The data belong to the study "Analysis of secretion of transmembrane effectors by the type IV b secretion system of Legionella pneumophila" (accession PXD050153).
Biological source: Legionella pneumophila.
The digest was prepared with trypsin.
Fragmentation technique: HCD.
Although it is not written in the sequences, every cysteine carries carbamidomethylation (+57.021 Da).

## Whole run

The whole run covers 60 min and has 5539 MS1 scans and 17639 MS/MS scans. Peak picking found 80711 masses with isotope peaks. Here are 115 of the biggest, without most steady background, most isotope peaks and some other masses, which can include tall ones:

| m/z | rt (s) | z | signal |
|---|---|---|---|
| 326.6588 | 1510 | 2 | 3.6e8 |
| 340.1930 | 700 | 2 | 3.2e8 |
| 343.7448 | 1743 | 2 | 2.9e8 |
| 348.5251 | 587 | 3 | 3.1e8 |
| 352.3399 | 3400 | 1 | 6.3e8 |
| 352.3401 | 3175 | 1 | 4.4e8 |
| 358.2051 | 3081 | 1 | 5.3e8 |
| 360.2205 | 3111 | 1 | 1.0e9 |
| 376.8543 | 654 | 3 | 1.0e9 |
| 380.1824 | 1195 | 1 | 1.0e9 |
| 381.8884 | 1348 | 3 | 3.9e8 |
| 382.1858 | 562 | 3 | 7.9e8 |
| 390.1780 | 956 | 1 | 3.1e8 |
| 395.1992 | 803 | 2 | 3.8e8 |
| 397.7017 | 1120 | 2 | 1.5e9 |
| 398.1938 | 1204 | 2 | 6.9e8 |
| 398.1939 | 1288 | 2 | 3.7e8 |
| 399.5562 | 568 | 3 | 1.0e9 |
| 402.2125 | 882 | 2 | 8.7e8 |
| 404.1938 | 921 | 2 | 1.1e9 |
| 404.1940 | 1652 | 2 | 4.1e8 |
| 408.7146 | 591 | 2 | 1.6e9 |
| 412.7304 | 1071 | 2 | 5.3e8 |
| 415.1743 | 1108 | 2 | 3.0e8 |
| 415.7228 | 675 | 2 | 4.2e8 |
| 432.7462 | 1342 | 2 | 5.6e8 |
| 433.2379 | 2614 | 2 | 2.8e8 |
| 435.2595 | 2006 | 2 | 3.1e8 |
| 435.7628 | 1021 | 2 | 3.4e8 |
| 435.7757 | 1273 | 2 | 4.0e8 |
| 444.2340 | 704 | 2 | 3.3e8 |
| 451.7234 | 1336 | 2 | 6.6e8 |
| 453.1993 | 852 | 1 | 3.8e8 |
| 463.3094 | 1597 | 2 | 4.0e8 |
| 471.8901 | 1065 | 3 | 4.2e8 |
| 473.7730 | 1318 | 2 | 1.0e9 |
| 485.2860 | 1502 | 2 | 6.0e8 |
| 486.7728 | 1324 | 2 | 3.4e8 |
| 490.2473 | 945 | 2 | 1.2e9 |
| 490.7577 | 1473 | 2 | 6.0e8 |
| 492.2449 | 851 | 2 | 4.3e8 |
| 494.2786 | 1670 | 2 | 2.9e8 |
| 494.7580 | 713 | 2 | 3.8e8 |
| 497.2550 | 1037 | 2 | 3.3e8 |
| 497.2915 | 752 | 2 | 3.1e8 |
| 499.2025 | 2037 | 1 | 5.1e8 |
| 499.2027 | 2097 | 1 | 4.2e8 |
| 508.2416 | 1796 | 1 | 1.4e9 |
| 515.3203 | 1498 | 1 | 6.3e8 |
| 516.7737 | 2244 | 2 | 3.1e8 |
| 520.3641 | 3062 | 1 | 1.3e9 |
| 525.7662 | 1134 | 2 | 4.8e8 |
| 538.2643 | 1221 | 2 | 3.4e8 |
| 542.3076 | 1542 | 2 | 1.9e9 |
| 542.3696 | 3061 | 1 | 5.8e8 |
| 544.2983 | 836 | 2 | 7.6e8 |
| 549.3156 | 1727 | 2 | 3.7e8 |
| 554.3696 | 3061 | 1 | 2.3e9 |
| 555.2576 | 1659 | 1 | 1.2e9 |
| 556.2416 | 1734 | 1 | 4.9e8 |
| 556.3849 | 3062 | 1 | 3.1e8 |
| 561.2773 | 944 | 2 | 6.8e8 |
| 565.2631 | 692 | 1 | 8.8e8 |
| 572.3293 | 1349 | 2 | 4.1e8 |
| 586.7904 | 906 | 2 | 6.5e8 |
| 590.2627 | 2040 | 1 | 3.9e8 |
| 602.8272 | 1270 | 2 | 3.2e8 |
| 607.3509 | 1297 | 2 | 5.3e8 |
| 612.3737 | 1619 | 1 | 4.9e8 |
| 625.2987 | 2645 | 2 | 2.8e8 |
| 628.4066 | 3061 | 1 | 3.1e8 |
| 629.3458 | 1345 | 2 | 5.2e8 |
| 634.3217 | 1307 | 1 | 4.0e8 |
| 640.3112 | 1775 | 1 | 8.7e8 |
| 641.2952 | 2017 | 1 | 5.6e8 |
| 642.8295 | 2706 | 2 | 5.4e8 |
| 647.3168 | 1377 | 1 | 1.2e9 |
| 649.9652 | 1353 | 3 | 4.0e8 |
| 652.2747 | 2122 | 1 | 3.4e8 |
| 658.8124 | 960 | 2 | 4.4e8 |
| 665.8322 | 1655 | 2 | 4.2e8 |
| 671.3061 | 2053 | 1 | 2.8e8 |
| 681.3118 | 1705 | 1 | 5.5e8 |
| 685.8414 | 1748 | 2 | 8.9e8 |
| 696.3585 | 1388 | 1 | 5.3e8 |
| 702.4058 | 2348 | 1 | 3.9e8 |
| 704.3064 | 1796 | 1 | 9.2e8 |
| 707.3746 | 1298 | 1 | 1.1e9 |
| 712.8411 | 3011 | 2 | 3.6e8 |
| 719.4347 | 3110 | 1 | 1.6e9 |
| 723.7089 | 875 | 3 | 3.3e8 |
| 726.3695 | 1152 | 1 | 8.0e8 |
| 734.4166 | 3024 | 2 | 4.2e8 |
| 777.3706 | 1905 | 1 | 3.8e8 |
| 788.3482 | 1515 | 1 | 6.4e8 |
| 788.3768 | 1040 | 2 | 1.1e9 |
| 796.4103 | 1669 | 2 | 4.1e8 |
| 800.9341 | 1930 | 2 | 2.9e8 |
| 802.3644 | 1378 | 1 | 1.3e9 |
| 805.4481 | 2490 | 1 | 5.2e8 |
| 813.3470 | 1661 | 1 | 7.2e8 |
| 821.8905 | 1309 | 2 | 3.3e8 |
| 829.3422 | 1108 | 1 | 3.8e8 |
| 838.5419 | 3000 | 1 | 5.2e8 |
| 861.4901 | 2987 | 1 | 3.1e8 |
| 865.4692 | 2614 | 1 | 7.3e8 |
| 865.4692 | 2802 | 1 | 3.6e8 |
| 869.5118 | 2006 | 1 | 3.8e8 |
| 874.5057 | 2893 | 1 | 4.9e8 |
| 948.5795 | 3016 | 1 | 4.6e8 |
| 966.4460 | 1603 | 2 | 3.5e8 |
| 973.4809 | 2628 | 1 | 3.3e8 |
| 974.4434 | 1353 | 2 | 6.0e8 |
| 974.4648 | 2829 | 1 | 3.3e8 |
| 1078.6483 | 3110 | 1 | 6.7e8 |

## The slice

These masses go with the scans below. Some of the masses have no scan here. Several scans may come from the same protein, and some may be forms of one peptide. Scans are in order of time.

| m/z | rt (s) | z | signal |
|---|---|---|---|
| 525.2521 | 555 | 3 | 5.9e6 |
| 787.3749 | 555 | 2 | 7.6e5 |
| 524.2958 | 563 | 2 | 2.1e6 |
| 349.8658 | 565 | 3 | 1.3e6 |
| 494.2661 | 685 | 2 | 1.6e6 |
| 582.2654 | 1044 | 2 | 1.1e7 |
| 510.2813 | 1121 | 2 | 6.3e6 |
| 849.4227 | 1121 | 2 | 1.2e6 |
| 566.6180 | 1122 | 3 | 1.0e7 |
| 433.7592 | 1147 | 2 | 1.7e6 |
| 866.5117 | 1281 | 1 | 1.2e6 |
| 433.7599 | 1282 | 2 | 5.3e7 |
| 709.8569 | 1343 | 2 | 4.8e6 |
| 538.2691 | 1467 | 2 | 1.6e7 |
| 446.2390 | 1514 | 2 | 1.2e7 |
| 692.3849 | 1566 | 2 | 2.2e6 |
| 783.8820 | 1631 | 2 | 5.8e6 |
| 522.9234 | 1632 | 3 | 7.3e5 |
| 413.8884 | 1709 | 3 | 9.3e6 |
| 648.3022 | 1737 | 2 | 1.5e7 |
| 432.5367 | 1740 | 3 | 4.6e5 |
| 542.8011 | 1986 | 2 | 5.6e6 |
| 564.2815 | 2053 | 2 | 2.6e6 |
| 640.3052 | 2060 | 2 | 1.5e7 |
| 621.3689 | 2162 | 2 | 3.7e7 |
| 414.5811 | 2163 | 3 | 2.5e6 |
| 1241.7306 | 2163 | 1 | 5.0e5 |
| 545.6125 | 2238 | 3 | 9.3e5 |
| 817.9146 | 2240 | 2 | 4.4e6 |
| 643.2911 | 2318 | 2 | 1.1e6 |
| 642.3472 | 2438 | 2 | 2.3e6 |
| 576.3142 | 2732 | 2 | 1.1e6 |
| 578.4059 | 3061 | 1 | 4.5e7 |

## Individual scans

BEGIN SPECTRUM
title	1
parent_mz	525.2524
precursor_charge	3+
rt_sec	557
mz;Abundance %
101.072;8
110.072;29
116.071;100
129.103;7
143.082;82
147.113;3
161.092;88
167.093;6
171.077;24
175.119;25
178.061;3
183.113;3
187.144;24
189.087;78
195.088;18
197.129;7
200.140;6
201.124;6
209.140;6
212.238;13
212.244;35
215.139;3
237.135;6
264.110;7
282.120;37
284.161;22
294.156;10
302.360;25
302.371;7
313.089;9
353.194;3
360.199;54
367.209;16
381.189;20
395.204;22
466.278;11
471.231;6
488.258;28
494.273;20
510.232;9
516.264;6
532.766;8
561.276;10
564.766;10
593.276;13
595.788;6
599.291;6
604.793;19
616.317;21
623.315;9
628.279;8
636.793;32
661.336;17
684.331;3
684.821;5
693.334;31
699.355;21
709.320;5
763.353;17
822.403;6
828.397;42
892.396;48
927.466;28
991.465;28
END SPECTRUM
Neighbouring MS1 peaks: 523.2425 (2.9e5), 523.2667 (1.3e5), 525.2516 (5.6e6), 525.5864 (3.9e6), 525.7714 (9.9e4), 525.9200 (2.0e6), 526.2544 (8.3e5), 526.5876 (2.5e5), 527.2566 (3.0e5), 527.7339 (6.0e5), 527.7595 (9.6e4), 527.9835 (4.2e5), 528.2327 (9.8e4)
Likeliest peptide: STLSGHVEM[+15.9949]QQGQR
Estimated probability: 99%
Source protein: LPS-assembly protein LptD (lptD, Q5ZYR4)
Peak labels:
mz,ion
101.072,Q immonium
110.072,H immonium
161.092,a2
167.093,internal GH-CO
171.077,b2-H2O
175.119,y1
183.113,internal LS-H2O
187.144,internal TL-CO
189.087,b2
195.088,internal GH
197.129,internal TL-H2O
201.124,internal LS
209.140,internal HV-CO
215.139,internal TL
237.135,internal HV
264.110,internal SGH-H2O
282.120,internal SGH
284.161,b3-H2O
294.156,internal GHV
360.199,y3
381.189,internal SGHV
395.204,internal LSGH
471.231,y4-NH3
488.258,y4
532.766,y9-CH4SO++
561.276,y10-CH4SO++
564.766,y9++
593.276,y10++
599.291,y5-NH3
604.793,y11-CH4SO++
616.317,y5
628.279,y11-NH3++
636.793,y11++
661.336,y12-CH4SO++
684.331,y12-H2O++
684.821,y12-NH3++
693.334,y12++
699.355,y6-CH4SO
763.353,y6
828.397,y7-CH4SO
892.396,y7
927.466,y8-CH4SO
991.465,y8

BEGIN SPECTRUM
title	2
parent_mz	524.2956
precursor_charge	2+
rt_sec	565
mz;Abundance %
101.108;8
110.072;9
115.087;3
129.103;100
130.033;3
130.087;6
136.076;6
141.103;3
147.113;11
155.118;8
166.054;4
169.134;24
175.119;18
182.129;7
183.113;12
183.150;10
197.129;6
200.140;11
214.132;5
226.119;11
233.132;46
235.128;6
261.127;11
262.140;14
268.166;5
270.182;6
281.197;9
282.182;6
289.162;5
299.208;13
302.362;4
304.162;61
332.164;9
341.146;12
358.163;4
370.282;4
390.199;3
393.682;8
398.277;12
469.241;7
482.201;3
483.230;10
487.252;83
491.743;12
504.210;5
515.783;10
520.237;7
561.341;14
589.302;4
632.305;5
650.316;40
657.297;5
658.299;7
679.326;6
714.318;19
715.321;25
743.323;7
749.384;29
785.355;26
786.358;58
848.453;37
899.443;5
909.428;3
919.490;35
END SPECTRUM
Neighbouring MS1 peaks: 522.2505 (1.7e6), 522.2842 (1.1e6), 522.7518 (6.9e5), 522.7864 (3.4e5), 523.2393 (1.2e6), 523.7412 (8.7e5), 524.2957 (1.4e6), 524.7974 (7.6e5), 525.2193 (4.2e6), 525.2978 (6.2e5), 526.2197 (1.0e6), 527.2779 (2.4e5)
Likeliest peptide: KAVVYPQDK
Estimated probability: 99%
Source protein: LPS-assembly protein LptD (lptD, Q5ZYR4)
Peak labels:
mz,ion
101.108,a1
129.103,y1-H2O
130.087,y1-NH3
136.076,Y immonium
147.113,y1
182.129,b2-H2O
183.113,b2-NH3
200.140,b2
262.140,y2
270.182,internal AVV
281.197,b3-H2O
282.182,b3-NH3
299.208,b3
341.146,internal PQD
370.282,a4
390.199,y3
398.277,b4
469.241,y4-H2O
487.252,y4
504.210,internal YPQD
515.783,precursor-NH3++
561.341,b5
632.305,y5-H2O
650.316,y5
749.384,y6
848.453,y7
919.490,y8

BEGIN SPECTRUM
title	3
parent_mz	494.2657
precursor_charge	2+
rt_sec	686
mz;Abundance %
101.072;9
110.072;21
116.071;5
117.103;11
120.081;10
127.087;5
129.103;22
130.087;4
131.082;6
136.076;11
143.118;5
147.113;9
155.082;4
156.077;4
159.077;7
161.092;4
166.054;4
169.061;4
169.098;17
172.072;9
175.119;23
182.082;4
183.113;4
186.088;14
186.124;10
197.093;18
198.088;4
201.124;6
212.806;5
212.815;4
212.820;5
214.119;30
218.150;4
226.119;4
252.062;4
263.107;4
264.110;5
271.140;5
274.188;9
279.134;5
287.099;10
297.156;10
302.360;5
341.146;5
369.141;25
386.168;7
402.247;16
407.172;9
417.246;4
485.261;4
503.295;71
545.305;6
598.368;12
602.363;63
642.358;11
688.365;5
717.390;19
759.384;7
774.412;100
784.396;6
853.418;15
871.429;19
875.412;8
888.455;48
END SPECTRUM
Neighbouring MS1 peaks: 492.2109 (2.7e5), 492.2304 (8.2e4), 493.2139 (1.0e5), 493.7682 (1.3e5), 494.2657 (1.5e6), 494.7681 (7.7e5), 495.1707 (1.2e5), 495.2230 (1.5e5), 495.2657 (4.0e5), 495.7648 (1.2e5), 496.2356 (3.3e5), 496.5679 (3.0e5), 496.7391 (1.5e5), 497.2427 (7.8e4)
Likeliest peptide: VNGDVTQVR
Estimated probability: 99%
Source protein: LPS-assembly protein LptD (lptD, Q5ZYR4)
Peak labels:
mz,ion
101.072,Q immonium
172.072,internal NG
175.119,y1
183.113,internal VT-H2O
186.124,a2
197.093,b2-NH3
201.124,internal VT
214.119,b2
271.140,b3
274.188,y2
287.099,internal NGD
369.141,b4-NH3
386.168,b4
402.247,y3
485.261,precursor-H2O++
503.295,y4
602.363,y5
717.390,y6
774.412,y7
871.429,y8-NH3
888.455,y8

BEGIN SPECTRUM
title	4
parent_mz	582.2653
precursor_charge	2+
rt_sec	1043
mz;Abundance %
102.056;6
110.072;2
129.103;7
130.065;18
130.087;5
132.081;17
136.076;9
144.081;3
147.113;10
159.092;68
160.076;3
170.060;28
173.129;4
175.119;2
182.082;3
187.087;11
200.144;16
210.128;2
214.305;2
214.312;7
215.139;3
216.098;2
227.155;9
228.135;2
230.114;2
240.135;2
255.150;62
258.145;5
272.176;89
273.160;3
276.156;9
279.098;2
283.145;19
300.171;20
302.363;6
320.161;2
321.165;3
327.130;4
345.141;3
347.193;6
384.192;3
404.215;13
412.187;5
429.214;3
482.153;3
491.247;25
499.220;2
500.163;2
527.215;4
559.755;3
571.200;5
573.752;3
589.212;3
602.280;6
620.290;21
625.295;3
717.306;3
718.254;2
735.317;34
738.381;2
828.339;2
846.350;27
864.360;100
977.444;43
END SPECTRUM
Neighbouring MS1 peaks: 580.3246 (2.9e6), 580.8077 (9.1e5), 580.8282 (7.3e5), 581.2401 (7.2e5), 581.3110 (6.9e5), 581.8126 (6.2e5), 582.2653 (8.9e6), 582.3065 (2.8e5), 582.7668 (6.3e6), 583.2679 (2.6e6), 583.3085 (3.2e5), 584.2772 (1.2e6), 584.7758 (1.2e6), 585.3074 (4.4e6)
Likeliest peptide: WLEDESGAEK
Estimated probability: 99%
Source protein: LPS-assembly protein LptD (lptD, Q5ZYR4)
Peak labels:
mz,ion
102.056,E immonium
129.103,y1-H2O
130.087,y1-NH3
147.113,y1
159.092,W immonium
216.098,internal SGA
258.145,y2-H2O
272.176,a2
276.156,y2
300.171,b2
345.141,internal ESGA
347.193,y3
404.215,y4
429.214,b3
491.247,y5
573.752,precursor-NH3++
602.280,y6-H2O
620.290,y6
717.306,y7-H2O
735.317,y7
846.350,y8-H2O
864.360,y8
977.444,y9

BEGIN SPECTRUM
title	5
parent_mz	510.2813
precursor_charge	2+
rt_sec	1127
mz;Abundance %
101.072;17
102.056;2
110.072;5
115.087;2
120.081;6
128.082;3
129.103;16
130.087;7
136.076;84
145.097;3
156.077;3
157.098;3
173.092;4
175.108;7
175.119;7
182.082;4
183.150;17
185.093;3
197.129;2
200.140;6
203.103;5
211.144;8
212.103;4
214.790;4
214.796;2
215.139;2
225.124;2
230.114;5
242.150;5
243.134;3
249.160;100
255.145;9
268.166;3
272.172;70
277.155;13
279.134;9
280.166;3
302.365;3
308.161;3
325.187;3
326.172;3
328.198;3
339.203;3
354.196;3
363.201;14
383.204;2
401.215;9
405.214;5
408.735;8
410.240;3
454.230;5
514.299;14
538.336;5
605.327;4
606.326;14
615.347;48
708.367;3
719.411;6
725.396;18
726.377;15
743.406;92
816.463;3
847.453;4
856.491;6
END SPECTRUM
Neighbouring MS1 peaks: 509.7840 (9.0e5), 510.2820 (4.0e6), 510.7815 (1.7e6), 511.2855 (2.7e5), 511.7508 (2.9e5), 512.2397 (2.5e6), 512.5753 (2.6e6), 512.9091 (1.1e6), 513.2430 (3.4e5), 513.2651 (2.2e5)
Likeliest peptide: YIQTLEPR
Estimated probability: 99%
Source protein: LPS-assembly protein LptD (lptD, Q5ZYR4)
Peak labels:
mz,ion
101.072,Q immonium
102.056,E immonium
136.076,Y immonium
175.119,y1
197.129,internal TL-H2O
212.103,internal QT-H2O
215.139,internal TL
225.124,internal LE-H2O
230.114,internal QT
242.150,internal IQ
243.134,internal LE
249.160,a2
255.145,y2-NH3
272.172,y2
277.155,b2
363.201,y6-H2O++
383.204,y3-H2O
401.215,y3
405.214,b3
514.299,y4
615.347,y5
725.396,y6-H2O
726.377,y6-NH3
743.406,y6
856.491,y7

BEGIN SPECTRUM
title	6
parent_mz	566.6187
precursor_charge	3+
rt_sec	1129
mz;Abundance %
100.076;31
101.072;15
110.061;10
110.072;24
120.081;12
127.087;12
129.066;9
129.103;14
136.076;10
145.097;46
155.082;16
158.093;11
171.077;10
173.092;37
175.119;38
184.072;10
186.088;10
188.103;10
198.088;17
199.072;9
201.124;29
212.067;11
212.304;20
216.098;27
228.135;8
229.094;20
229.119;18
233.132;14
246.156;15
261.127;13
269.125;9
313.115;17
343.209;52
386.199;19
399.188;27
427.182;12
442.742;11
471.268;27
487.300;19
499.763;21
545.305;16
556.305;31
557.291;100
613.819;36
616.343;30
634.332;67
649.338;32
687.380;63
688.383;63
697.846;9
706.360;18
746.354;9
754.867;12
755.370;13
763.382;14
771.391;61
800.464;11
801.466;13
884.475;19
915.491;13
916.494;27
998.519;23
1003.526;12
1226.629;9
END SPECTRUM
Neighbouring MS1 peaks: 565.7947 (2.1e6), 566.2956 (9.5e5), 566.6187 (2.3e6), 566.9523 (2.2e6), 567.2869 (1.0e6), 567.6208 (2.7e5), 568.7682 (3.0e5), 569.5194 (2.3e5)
Likeliest peptide: ATNNADLNLHYQPAR
Estimated probability: 99%
Source protein: LPS-assembly protein LptD (lptD, Q5ZYR4)
Peak labels:
mz,ion
101.072,Q immonium
110.072,H immonium
136.076,Y immonium
145.097,a2
155.082,b2-H2O
158.093,y1-NH3
173.092,b2
175.119,y1
186.088,internal NA
201.124,internal DL-CO
228.135,internal LN
229.094,internal NN
229.119,internal DL
246.156,y2
269.125,b3-H2O
343.209,y3
386.199,y6++
442.742,y7++
471.268,y4
499.763,y8++
556.305,y9++
613.819,y10++
634.332,y5
649.338,y11++
697.846,y12-NH3++
706.360,y12++
754.867,y13-NH3++
755.370,y13-NH3++ isotope
763.382,y13++
771.391,y6
884.475,y7
998.519,y8
1226.629,y10
Likely also present: QSDIAEQIAR, charge 2, m/z 565.80; its peaks: b2 216.098, y4 487.300, y5 616.343, y6 687.380, y7 800.464, y8 915.491

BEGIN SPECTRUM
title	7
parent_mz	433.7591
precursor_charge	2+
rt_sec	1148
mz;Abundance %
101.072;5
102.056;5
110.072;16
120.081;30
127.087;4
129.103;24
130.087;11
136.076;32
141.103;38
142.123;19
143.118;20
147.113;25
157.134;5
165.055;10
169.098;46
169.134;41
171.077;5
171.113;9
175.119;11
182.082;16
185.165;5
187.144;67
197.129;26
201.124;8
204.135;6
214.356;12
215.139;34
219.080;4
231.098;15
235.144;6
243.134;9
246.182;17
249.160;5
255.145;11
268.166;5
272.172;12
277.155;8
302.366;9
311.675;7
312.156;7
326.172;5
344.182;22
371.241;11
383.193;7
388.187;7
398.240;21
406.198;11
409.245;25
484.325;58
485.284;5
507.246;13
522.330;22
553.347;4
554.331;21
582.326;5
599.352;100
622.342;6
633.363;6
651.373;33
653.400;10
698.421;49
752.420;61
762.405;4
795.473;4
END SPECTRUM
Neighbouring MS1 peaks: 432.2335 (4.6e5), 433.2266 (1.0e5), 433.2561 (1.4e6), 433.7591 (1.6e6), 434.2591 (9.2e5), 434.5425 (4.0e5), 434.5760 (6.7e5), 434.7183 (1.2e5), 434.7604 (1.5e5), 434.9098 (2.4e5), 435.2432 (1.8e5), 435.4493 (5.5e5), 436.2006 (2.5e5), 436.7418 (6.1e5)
Likeliest peptide: APVDIVPR
Estimated probability: 99%
Source protein: NADH-quinone oxidoreductase subunit C (nuoC, Q5ZRU0)
Peak labels:
mz,ion
141.103,a2
169.098,b2
175.119,y1
255.145,y2-NH3
268.166,b3
272.172,y2
312.156,internal PVD
371.241,y3
383.193,b4
398.240,y7++
484.325,y4
582.326,y5-NH3
599.352,y5
698.421,y6
795.473,y7

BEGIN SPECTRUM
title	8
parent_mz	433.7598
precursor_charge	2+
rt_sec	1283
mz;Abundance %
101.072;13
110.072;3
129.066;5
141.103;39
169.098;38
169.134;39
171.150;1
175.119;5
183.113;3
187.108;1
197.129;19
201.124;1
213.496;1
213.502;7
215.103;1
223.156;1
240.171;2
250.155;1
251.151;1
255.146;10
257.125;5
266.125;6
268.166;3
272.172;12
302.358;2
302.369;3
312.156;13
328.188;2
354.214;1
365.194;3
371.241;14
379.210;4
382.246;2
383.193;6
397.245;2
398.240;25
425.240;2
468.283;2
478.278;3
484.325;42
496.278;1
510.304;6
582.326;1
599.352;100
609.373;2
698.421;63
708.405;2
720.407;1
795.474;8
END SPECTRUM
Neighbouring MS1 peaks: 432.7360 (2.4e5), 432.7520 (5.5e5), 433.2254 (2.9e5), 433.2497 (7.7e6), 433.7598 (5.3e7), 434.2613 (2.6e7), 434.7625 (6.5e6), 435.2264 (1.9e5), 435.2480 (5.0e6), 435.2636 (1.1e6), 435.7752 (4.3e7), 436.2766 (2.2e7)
Same precursor as scan 7, but 2 min later. The peaks in common include scan 7's y1, y2, y3, y4, y5, y6, y7 and y7++.
Likeliest peptide: APVDIVPR
Estimated probability: 99%
Source protein: NADH-quinone oxidoreductase subunit C (nuoC, Q5ZRU0)
Peak labels:
mz,ion
141.103,a2
169.098,b2
169.134,internal PV-CO
175.119,y1
187.108,internal VD-CO
197.129,internal PV
215.103,internal VD
240.171,a3
250.155,b3-H2O
255.146,y2-NH3
268.166,b3
272.172,y2
312.156,internal PVD
328.188,internal VDI
354.214,y3-NH3
371.241,y3
383.193,b4
398.240,y7++
425.240,internal PVDI
468.283,a5
484.325,y4
496.278,b5
582.326,y5-NH3
599.352,y5
698.421,y6
795.474,y7

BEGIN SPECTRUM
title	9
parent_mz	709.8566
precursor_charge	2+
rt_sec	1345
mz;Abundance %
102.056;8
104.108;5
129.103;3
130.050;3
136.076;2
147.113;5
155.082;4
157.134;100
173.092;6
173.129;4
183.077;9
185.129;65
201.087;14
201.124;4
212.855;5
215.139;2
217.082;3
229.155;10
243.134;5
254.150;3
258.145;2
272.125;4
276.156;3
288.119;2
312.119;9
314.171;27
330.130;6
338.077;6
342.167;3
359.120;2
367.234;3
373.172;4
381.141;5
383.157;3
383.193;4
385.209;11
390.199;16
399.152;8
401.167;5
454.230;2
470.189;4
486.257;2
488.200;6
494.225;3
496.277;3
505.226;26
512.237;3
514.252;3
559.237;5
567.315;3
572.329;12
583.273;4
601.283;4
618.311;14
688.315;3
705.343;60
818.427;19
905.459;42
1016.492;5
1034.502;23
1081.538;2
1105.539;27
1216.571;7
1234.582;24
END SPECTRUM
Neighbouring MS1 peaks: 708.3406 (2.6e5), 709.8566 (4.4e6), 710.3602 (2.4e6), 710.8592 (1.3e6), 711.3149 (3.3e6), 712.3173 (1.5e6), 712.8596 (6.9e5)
Likeliest peptide: AIEAESISIDNEK
Estimated probability: 99%
Source protein: LPS-assembly protein LptD (lptD, Q5ZYR4)
Peak labels:
mz,ion
102.056,E immonium
129.103,y1-H2O
147.113,y1
157.134,a2
173.092,internal EA-CO
173.129,internal SI-CO
183.077,internal EA-H2O
185.129,b2
201.087,internal EA
201.124,internal SI
215.139,internal IE-CO
217.082,internal ES
243.134,internal IE
258.145,y2-H2O
276.156,y2
288.119,internal AES
312.119,internal EAE-H2O
314.171,b3
330.130,internal EAE
359.120,internal DNE
373.172,y3-NH3
385.209,b4
390.199,y3
486.257,a5
488.200,y4-NH3
505.226,y4
514.252,b5
583.273,b6-H2O
601.283,b6
618.311,y5
688.315,y6-NH3
705.343,y6
818.427,y7
905.459,y8
1016.492,y9-H2O
1034.502,y9
1105.539,y10
1216.571,y11-H2O
1234.582,y11

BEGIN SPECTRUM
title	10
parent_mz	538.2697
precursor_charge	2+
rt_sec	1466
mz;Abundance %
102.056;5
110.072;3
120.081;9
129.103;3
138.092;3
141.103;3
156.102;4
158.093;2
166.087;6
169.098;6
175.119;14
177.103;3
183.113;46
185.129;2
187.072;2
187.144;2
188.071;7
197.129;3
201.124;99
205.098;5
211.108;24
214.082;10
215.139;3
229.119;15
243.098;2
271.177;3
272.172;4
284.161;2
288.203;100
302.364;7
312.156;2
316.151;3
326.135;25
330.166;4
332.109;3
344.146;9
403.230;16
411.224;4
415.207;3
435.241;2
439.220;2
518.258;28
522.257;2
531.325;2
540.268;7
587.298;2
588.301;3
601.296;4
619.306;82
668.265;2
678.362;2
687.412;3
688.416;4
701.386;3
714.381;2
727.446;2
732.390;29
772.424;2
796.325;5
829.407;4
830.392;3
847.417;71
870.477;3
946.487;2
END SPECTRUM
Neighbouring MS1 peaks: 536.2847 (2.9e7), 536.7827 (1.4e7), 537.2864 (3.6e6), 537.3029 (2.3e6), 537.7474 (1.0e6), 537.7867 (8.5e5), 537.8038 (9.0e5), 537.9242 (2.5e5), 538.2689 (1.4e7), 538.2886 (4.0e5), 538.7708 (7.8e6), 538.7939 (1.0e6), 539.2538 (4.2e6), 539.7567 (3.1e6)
Likeliest peptide: EVDLTDDIR
Estimated probability: 99%
Source protein: LPS-assembly protein LptD (lptD, Q5ZYR4)
Peak labels:
mz,ion
102.056,a1
158.093,y1-NH3
175.119,y1
187.144,internal LT-CO
197.129,internal LT-H2O
201.124,a2
211.108,b2-H2O
215.139,internal LT
229.119,b2
271.177,y2-NH3
288.203,y2
312.156,internal DLT-H2O
316.151,a3
326.135,b3-H2O
330.166,internal DLT
332.109,internal TDD
344.146,b3
403.230,y3
415.207,y7-H2O++
439.220,b4-H2O
518.258,y4
540.268,b5-H2O
601.296,y5-H2O
619.306,y5
714.381,y6-H2O
732.390,y6
829.407,y7-H2O
830.392,y7-NH3
847.417,y7
946.487,y8

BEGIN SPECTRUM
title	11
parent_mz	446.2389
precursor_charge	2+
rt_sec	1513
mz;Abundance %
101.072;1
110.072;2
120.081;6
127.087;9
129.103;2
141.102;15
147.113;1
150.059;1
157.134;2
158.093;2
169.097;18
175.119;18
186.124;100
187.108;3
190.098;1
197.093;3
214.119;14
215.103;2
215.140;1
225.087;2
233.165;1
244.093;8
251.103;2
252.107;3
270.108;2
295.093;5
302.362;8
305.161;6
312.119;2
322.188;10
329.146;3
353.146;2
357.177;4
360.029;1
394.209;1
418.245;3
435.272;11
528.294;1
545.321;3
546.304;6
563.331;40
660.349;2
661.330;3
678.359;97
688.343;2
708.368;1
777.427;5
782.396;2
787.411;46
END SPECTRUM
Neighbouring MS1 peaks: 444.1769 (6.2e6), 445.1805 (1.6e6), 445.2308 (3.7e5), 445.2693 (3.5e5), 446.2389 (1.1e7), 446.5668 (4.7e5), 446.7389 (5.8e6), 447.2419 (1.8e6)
Likeliest peptide: NVDQLFR
Estimated probability: 99%
Source protein: LPS-assembly protein LptD (lptD, Q5ZYR4)
Peak labels:
mz,ion
101.072,Q immonium
120.081,F immonium
158.093,y1-NH3
175.119,y1
186.124,a2
187.108,internal VD-CO
197.093,b2-NH3
214.119,b2
215.103,internal VD
244.093,internal DQ
305.161,y2-NH3
312.119,b3-NH3
322.188,y2
329.146,b3
357.177,internal DQL
418.245,y3-NH3
435.272,y3
545.321,y4-H2O
546.304,y4-NH3
563.331,y4
660.349,y5-H2O
661.330,y5-NH3
678.359,y5
777.427,y6

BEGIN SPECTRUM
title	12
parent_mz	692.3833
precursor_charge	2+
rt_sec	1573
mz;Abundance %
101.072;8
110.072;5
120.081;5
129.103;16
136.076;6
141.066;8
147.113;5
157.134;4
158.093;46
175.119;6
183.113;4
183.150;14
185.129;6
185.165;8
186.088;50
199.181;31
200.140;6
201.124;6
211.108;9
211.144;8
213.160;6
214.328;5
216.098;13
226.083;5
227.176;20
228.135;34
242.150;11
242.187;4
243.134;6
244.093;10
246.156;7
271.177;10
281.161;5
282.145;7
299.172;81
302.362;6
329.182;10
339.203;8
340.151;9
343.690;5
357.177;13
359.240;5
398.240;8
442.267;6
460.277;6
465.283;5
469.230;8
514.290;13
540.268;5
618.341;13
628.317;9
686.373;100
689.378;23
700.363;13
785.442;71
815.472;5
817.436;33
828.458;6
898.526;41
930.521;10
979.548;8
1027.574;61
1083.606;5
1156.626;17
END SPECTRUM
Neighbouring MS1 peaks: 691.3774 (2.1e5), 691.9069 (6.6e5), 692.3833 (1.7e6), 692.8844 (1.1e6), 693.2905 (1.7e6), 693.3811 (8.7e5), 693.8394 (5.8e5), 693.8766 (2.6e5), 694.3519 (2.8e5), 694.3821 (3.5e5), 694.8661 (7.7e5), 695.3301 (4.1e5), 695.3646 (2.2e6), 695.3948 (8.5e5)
Likeliest peptide: INEPIQACVIAR
Estimated probability: 90%
Source protein: LPS-assembly protein LptD (lptD, Q5ZYR4)
Peak labels:
mz,ion
101.072,Q immonium
158.093,y1-NH3
175.119,y1
200.140,a2
211.108,b2-NH3
228.135,b2
246.156,y2
329.182,a3
339.203,internal PIQ
340.151,b3-NH3
357.177,b3
359.240,y3
514.290,y9++
618.341,y5
689.378,y6
817.436,y7
930.521,y8
1027.574,y9
1156.626,y10

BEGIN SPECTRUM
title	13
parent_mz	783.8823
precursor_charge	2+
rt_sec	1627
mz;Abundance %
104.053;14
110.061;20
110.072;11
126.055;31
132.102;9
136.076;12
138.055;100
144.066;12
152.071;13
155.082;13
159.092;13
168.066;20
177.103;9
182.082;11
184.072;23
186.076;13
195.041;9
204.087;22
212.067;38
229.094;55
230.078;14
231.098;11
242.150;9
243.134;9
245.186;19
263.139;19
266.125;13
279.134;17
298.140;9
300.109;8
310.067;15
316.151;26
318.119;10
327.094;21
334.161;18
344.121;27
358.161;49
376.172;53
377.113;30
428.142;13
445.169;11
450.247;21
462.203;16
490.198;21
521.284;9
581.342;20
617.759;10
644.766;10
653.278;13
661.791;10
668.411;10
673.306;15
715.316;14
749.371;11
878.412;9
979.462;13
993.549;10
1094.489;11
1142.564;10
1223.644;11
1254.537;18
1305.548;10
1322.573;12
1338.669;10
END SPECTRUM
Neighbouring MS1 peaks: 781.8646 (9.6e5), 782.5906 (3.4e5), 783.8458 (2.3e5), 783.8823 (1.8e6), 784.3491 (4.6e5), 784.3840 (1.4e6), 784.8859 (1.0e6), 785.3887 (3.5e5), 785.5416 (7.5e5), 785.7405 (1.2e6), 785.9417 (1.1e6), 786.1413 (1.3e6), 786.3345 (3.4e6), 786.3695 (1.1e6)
Likeliest peptide: NNDTENNALHQAIL
Estimated probability: 99%
Source protein: LPS-assembly protein LptD (lptD, Q5ZYR4)
Peak labels:
mz,ion
110.072,H immonium
132.102,y1
212.067,b2-NH3
229.094,b2
245.186,y2
327.094,b3-NH3
344.121,b3
428.142,b4-NH3
445.169,b4
450.247,internal ALHQ
581.342,y5
617.759,b11-NH3++
653.278,b12-NH3++
661.791,b12++
993.549,y9
1223.644,y11
1305.548,b12-NH3
1322.573,b12
1338.669,y12

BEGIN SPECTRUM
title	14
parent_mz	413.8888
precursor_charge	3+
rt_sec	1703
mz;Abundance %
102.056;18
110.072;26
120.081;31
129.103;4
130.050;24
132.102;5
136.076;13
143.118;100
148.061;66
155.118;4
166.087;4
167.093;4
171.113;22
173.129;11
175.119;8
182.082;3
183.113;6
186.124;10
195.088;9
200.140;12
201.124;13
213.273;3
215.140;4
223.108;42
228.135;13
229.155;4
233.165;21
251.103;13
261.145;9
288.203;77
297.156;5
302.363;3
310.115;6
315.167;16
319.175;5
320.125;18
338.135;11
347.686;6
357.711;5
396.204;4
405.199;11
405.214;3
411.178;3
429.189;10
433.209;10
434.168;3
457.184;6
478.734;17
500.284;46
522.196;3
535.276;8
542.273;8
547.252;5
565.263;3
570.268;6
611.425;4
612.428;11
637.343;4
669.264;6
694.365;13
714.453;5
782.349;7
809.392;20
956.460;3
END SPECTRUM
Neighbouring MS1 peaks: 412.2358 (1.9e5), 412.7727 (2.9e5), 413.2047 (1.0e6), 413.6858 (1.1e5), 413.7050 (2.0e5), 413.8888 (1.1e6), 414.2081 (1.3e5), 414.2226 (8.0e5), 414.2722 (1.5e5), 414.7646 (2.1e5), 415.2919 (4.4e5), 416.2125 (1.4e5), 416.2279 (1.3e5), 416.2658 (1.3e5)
Likeliest peptide: GILFDGHPDLR
Estimated probability: 99%
Source protein: NADH-quinone oxidoreductase subunit C (nuoC, Q5ZRU0)
Peak labels:
mz,ion
110.072,H immonium
120.081,F immonium
143.118,a2
167.093,internal GH-CO
171.113,b2
175.119,y1
195.088,internal GH
288.203,y2
310.115,internal DGH
319.175,y5++
320.125,internal FDG
347.686,y6++
405.199,y7++
433.209,internal LFDG
457.184,internal FDGH
478.734,y8++
500.284,y4
535.276,y9++
637.343,y5
694.365,y6
809.392,y7
956.460,y8

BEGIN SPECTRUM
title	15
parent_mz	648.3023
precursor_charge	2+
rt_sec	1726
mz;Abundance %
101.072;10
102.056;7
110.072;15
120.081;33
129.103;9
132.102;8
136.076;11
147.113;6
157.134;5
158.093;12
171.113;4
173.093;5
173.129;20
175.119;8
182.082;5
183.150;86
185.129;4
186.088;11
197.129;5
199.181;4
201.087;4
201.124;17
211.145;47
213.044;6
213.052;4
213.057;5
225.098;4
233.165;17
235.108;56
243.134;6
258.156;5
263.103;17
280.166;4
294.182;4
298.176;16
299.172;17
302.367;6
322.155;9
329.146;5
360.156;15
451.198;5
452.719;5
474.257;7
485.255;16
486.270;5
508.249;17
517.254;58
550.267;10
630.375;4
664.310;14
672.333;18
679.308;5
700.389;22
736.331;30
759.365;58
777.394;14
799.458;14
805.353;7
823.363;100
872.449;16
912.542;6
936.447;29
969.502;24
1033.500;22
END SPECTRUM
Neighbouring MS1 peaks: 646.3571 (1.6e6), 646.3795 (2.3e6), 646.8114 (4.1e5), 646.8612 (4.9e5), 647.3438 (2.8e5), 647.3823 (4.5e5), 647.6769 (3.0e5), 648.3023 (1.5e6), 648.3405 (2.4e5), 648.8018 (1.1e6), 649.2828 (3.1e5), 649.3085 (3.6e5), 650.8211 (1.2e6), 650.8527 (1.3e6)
Likeliest peptide: DFPLSGEVEM[+15.9949]R
Estimated probability: 99%
Source protein: NADH-quinone oxidoreductase subunit C (nuoC, Q5ZRU0)
Peak labels:
mz,ion
102.056,E immonium
120.081,F immonium
158.093,y1-NH3
173.129,internal LS-CO
175.119,y1
183.150,internal PL-CO
201.124,internal LS
211.145,internal PL
235.108,a2
258.156,y2-CH4SO
263.103,b2
280.166,internal PLS-H2O
298.176,internal PLS
322.155,y2
360.156,b3
451.198,y3
485.255,y9-CH4SO++
486.270,y4-CH4SO
508.249,y9-H2O++
517.254,y9++
550.267,y4
672.333,y6-CH4SO
679.308,y5
736.331,y6
759.365,y7-CH4SO
805.353,y7-H2O
823.363,y7
872.449,y8-CH4SO
936.447,y8
969.502,y9-CH4SO
1033.500,y9

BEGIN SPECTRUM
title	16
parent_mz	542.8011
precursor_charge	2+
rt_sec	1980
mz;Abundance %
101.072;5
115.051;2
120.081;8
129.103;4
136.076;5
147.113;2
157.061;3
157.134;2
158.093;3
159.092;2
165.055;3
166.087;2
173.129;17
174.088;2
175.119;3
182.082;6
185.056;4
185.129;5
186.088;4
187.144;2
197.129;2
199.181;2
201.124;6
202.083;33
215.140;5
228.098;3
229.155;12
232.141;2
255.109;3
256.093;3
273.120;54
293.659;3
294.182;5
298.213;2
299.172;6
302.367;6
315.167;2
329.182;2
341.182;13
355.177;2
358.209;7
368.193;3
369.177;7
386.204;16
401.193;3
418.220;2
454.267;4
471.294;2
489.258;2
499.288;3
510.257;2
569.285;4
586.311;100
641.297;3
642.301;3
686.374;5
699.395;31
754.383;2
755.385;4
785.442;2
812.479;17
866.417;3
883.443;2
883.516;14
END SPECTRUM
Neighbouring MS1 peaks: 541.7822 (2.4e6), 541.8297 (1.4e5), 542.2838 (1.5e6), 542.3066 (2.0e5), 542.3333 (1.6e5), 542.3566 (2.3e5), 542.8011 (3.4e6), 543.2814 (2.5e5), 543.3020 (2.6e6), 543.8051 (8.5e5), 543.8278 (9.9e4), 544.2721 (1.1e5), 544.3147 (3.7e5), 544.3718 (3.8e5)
Likeliest peptide: SNALLPAWGR
Estimated probability: 99%
Source protein: LPS-assembly protein LptD (lptD, Q5ZYR4)
Peak labels:
mz,ion
157.134,internal AL-CO
158.093,y1-NH3
159.092,W immonium
174.088,a2
175.119,y1
185.056,b2-NH3
185.129,internal AL
186.088,internal NA
202.083,b2
232.141,y2
255.109,b3-H2O
256.093,b3-NH3
273.120,b3
293.659,y5++
298.213,internal ALL
299.172,internal NAL
355.177,internal PAW
358.209,a4
368.193,b4-H2O
369.177,b4-NH3
386.204,b4
401.193,y3-NH3
418.220,y3
471.294,a5
489.258,y4
499.288,b5
569.285,y5-NH3
586.311,y5
699.395,y6
812.479,y7
883.516,y8

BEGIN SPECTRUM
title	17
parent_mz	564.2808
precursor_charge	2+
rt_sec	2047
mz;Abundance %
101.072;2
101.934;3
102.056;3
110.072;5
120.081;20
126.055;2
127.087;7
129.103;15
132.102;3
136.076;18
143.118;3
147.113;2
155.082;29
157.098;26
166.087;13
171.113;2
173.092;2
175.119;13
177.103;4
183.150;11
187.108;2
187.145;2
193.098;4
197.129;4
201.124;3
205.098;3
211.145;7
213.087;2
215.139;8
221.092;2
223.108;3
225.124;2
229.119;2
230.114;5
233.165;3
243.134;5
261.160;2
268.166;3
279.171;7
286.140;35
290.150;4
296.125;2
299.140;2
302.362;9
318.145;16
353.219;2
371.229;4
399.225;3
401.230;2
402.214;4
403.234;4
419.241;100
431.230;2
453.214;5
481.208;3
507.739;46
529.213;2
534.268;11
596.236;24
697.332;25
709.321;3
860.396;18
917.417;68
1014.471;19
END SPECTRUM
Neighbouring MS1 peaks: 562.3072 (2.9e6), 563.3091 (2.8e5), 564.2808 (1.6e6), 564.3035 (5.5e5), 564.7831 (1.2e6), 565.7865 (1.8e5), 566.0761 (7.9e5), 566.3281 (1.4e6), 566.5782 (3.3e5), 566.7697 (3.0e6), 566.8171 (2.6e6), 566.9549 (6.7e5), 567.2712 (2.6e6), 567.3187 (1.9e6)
Likeliest peptide: IPGYYDPFR
Estimated probability: 99%
Source protein: LPS-assembly protein LptD (lptD, Q5ZYR4)
Peak labels:
mz,ion
120.081,F immonium
127.087,internal PG-CO
136.076,Y immonium
155.082,internal PG
175.119,y1
183.150,a2
193.098,internal GY-CO
211.145,b2
213.087,internal DP
221.092,internal GY
268.166,b3
318.145,internal PGY
401.230,y3-H2O
402.214,y3-NH3
403.234,a4
419.241,y3
431.230,b4
481.208,internal PGYY
507.739,y8++
534.268,y4
596.236,internal PGYYD
697.332,y5
709.321,b6
860.396,y6
917.417,y7
1014.471,y8

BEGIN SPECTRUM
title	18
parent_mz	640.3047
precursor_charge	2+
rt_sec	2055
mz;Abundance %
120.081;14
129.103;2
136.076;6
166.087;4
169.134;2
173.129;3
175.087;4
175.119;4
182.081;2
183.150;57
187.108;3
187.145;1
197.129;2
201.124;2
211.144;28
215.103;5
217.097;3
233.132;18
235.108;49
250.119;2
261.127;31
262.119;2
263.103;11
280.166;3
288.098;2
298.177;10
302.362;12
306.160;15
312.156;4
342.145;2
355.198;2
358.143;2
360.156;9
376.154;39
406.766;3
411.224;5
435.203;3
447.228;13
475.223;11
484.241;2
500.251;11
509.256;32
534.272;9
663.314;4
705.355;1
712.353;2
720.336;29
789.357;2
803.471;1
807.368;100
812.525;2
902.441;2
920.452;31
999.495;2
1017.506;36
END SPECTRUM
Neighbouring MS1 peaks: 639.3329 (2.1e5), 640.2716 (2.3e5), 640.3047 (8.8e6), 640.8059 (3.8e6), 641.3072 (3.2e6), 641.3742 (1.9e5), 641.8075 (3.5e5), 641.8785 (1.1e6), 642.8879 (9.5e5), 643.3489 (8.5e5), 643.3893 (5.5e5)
Compared with scan 15, this peptide measures about 16.00 Da lighter. Shared peaks include that scan's b2, b3 and y1. Shifted by that mass: that scan's y2 to 306.160, y3 to 435.203, y4 to 534.272, y5 to 663.314, y6 to 720.336.
Likeliest peptide: DFPLSGEVEMR
Estimated probability: 99%
Source protein: NADH-quinone oxidoreductase subunit C (nuoC, Q5ZRU0)
Peak labels:
mz,ion
120.081,F immonium
173.129,internal LS-CO
175.119,y1
183.150,internal PL-CO
201.124,internal LS
211.144,internal PL
235.108,a2
263.103,b2
280.166,internal PLS-H2O
298.177,internal PLS
306.160,y2
342.145,b3-H2O
355.198,internal PLSG
360.156,b3
435.203,y3
484.241,internal PLSGE
500.251,y9-H2O++
509.256,y9++
534.272,y4
663.314,y5
720.336,y6
789.357,y7-H2O
807.368,y7
902.441,y8-H2O
920.452,y8
999.495,y9-H2O
1017.506,y9

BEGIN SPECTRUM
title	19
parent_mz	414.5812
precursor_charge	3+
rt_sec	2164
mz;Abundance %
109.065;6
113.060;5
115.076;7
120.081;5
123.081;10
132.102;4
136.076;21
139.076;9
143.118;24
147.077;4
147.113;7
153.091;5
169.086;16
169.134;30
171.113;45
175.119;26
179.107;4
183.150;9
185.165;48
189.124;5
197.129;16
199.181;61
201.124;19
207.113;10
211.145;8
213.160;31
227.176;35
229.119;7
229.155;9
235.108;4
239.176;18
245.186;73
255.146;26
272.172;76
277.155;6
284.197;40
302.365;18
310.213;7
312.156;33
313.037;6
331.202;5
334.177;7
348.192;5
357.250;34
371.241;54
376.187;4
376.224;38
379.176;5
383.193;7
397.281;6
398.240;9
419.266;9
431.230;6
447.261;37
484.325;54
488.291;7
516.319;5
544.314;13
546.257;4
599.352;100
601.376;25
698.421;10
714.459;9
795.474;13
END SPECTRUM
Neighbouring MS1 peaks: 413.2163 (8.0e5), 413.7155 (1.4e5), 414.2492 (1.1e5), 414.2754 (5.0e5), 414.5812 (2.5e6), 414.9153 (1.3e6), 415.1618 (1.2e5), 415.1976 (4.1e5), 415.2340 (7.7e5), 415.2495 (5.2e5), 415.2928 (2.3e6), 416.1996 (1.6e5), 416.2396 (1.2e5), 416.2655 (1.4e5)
Relative to scan 8, this peptide measures about 375.22 Da heavier. Shared peaks include that scan's y1, y2, y3, y4, y5, y6, y7 and y7++. Shifted by that mass: that scan's b2 to 544.314 (b5 here).
Likeliest peptide: VIYAPVDIVPR
Estimated probability: 99%
Source protein: NADH-quinone oxidoreductase subunit C (nuoC, Q5ZRU0)
Peak labels:
mz,ion
136.076,Y immonium
169.134,internal PV-CO
175.119,y1
185.165,a2
197.129,internal PV
201.124,internal DI-CO
207.113,internal YA-CO
213.160,b2
229.119,internal DI
235.108,internal YA
255.146,y2-NH3
272.172,y2
277.155,internal IY
310.213,internal IVP
312.156,internal PVD
348.192,internal IYA
371.241,y3
376.224,b3
383.193,internal APVD
398.240,y7++
419.266,a4
431.230,internal YAPV
447.261,b4
484.325,y4
516.319,a5
544.314,b5
599.352,y5
698.421,y6
795.474,y7

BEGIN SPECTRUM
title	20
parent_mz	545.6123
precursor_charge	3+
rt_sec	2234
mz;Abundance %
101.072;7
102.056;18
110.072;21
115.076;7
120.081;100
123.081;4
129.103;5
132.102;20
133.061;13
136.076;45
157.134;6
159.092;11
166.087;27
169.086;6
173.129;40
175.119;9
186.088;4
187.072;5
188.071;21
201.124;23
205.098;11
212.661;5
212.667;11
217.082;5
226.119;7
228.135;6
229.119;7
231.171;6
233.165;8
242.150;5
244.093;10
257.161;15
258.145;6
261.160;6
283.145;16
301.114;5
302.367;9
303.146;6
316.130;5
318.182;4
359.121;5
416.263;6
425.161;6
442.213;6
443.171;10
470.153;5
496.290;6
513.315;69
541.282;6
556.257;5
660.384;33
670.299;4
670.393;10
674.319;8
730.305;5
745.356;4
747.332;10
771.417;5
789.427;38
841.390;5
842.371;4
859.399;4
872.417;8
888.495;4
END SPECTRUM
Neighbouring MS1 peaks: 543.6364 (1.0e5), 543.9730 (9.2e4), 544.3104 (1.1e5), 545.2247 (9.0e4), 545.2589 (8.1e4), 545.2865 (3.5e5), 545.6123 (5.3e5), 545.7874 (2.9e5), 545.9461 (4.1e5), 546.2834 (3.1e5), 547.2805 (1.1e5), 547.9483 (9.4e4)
Likeliest peptide: FLQDNEVEFPQIR
Estimated probability: 99%
Source protein: LPS-assembly protein LptD (lptD, Q5ZYR4)
Peak labels:
mz,ion
101.072,Q immonium
102.056,E immonium
120.081,F immonium
175.119,y1
233.165,a2
257.161,y4++
261.160,b2
359.121,internal DNE
416.263,y3
496.290,y4-NH3
513.315,y4
660.384,y5
730.305,b6-NH3
747.332,b6
771.417,y6-H2O
789.427,y6
888.495,y7

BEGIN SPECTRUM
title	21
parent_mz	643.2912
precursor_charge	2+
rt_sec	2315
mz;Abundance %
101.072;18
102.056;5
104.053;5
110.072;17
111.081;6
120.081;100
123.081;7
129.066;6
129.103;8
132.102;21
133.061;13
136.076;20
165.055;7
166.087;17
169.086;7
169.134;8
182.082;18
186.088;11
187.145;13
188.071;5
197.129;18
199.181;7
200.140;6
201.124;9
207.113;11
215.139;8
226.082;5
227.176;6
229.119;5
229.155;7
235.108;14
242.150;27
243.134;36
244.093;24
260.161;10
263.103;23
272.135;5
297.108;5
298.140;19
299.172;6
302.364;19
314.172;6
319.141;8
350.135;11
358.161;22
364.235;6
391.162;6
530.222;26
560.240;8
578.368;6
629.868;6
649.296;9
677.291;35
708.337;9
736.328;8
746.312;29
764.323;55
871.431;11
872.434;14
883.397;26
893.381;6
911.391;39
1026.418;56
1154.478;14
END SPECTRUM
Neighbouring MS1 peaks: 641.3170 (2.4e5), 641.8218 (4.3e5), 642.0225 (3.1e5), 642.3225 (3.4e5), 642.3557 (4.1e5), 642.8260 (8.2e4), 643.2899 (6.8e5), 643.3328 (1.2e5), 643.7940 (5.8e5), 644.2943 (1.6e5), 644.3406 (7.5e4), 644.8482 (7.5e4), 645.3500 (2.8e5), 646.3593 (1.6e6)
Likeliest peptide: DREEFSFDQL
Estimated probability: 99%
Source protein: NADH-quinone oxidoreductase subunit C (nuoC, Q5ZRU0)
Peak labels:
mz,ion
101.072,Q immonium
102.056,E immonium
120.081,F immonium
132.102,y1
207.113,internal FS-CO
235.108,internal FS
242.150,y2-H2O
243.134,y2-NH3
244.093,internal DQ
260.161,y2
263.103,internal FD
272.135,b2
350.135,internal SFD
358.161,y3-NH3
391.162,internal FDQ
530.222,b4
649.296,a5
677.291,b5
736.328,a6
746.312,b6-H2O
764.323,b6
883.397,a7
893.381,b7-H2O
911.391,b7
1026.418,b8
1154.478,b9

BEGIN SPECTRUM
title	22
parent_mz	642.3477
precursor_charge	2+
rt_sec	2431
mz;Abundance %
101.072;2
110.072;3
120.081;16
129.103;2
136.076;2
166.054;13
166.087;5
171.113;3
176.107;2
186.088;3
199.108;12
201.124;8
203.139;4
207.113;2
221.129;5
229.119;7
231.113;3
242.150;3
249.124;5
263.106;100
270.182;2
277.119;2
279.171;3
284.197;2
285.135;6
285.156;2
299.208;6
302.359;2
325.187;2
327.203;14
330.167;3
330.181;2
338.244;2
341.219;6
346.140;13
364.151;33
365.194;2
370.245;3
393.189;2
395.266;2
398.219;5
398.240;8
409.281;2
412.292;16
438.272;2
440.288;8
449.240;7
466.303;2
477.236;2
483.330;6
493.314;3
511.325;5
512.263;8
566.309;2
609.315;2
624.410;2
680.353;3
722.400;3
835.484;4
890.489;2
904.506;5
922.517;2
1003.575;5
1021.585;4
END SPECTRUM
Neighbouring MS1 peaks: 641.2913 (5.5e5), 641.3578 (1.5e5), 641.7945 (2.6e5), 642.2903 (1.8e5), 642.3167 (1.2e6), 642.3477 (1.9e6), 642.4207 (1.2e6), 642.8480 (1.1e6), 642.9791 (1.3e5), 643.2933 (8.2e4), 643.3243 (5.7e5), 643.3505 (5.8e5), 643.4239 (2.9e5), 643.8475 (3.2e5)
Likeliest peptide: FHLNPILSVPM[+15.9949]
Estimated probability: 99%
Source protein: LPS-assembly protein LptD (lptD, Q5ZYR4)
Peak labels:
mz,ion
110.072,H immonium
120.081,F immonium
166.054,y1
199.108,y2-CH4SO
201.124,internal LS
263.106,y2
285.135,b2
325.187,internal LNP
365.194,internal HLN
398.219,b3
438.272,internal LNPI
512.263,b4
609.315,b5
722.400,b6
835.484,b7
904.506,b8-H2O
922.517,b8
1003.575,b9-H2O
1021.585,b9

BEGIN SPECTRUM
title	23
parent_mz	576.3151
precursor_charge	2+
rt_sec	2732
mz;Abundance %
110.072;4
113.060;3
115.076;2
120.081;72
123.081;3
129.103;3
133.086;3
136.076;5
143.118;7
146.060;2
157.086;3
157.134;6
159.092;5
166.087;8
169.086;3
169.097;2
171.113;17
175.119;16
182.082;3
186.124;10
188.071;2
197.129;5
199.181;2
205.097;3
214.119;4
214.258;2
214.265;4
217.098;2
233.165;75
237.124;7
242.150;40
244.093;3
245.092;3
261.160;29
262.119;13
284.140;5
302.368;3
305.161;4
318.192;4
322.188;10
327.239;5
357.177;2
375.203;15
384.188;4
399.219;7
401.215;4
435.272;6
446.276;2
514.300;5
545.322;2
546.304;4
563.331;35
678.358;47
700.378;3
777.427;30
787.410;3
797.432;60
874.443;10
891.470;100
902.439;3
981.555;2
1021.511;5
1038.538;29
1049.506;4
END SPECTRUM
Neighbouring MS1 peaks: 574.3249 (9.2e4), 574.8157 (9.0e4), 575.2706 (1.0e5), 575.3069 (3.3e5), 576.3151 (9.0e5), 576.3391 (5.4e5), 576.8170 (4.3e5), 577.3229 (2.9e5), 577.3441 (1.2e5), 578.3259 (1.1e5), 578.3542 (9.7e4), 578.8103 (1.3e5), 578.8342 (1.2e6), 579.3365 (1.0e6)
Relative to scan 11, the neutral mass is about 260.15 Da heavier. Shared peaks include that scan's y1, y2, y3, y4, y5 and y6.
Likeliest peptide: IFNVDQLFR
Estimated probability: 99%
Source protein: LPS-assembly protein LptD (lptD, Q5ZYR4)
Peak labels:
mz,ion
120.081,F immonium
175.119,y1
186.124,internal NV-CO
214.119,internal NV
233.165,a2
242.150,internal QL
244.093,internal DQ
261.160,b2
262.119,internal FN
305.161,y2-NH3
322.188,y2
357.177,internal DQL
375.203,b3
435.272,y3
545.322,y4-H2O
546.304,y4-NH3
563.331,y4
678.358,y5
777.427,y6
874.443,y7-NH3
891.470,y7
1021.511,y8-NH3
1038.538,y8

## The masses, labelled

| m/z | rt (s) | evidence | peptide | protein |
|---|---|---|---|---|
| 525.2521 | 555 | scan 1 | STLSGHVEM[+15.9949]QQGQR | lptD |
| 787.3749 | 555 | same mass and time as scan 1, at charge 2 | STLSGHVEM[+15.9949]QQGQR | lptD |
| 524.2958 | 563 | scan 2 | KAVVYPQDK | lptD |
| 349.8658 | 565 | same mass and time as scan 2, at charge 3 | KAVVYPQDK | lptD |
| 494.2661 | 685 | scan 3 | VNGDVTQVR | lptD |
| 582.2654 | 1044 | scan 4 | WLEDESGAEK | lptD |
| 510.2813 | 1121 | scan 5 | YIQTLEPR | lptD |
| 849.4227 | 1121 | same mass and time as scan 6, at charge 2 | ATNNADLNLHYQPAR | lptD |
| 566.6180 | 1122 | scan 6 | ATNNADLNLHYQPAR | lptD |
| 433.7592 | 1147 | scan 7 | APVDIVPR | nuoC |
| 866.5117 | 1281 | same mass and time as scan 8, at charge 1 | APVDIVPR | nuoC |
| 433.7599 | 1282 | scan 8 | APVDIVPR | nuoC |
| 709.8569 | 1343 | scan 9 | AIEAESISIDNEK | lptD |
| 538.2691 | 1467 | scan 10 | EVDLTDDIR | lptD |
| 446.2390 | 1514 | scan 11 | NVDQLFR | lptD |
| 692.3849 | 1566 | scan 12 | INEPIQACVIAR | lptD |
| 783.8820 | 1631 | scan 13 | NNDTENNALHQAIL | lptD |
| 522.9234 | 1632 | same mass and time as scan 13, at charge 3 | NNDTENNALHQAIL | lptD |
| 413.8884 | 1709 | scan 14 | GILFDGHPDLR | nuoC |
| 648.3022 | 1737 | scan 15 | DFPLSGEVEM[+15.9949]R | nuoC |
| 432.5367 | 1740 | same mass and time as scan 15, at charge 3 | DFPLSGEVEM[+15.9949]R | nuoC |
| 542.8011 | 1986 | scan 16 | SNALLPAWGR | lptD |
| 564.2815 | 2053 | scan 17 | IPGYYDPFR | lptD |
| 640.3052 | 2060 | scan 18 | DFPLSGEVEMR | nuoC |
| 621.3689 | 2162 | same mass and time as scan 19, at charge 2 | VIYAPVDIVPR | nuoC |
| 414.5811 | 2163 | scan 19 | VIYAPVDIVPR | nuoC |
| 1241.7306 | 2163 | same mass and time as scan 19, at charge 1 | VIYAPVDIVPR | nuoC |
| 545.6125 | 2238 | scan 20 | FLQDNEVEFPQIR | lptD |
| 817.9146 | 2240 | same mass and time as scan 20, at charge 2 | FLQDNEVEFPQIR | lptD |
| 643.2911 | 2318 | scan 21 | DREEFSFDQL | nuoC |
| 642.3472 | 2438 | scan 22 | FHLNPILSVPM[+15.9949] | lptD |
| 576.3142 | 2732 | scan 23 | IFNVDQLFR | lptD |
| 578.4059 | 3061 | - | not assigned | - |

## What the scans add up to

- Scans 1, 2, 3, 4, 5, 6, 9, 10, 11, 12, 13, 16, 17, 20, 22 and 23: 16 peptides of LPS-assembly protein LptD (lptD, Q5ZYR4). These scans cover residues 25-45, 96-109, 149-157, 173-182, 212-224, 331-343, 481-491, 550-557, 580-588, 612-621, 692-706, 718-740 and 829-837 of its 839 residues.
- Scans 7, 8, 14, 15, 18, 19 and 21: 5 peptides of NADH-quinone oxidoreductase subunit C (nuoC, Q5ZRU0). These scans cover residues 47-56, 151-161, 177-187 and 195-205 of its 227 residues.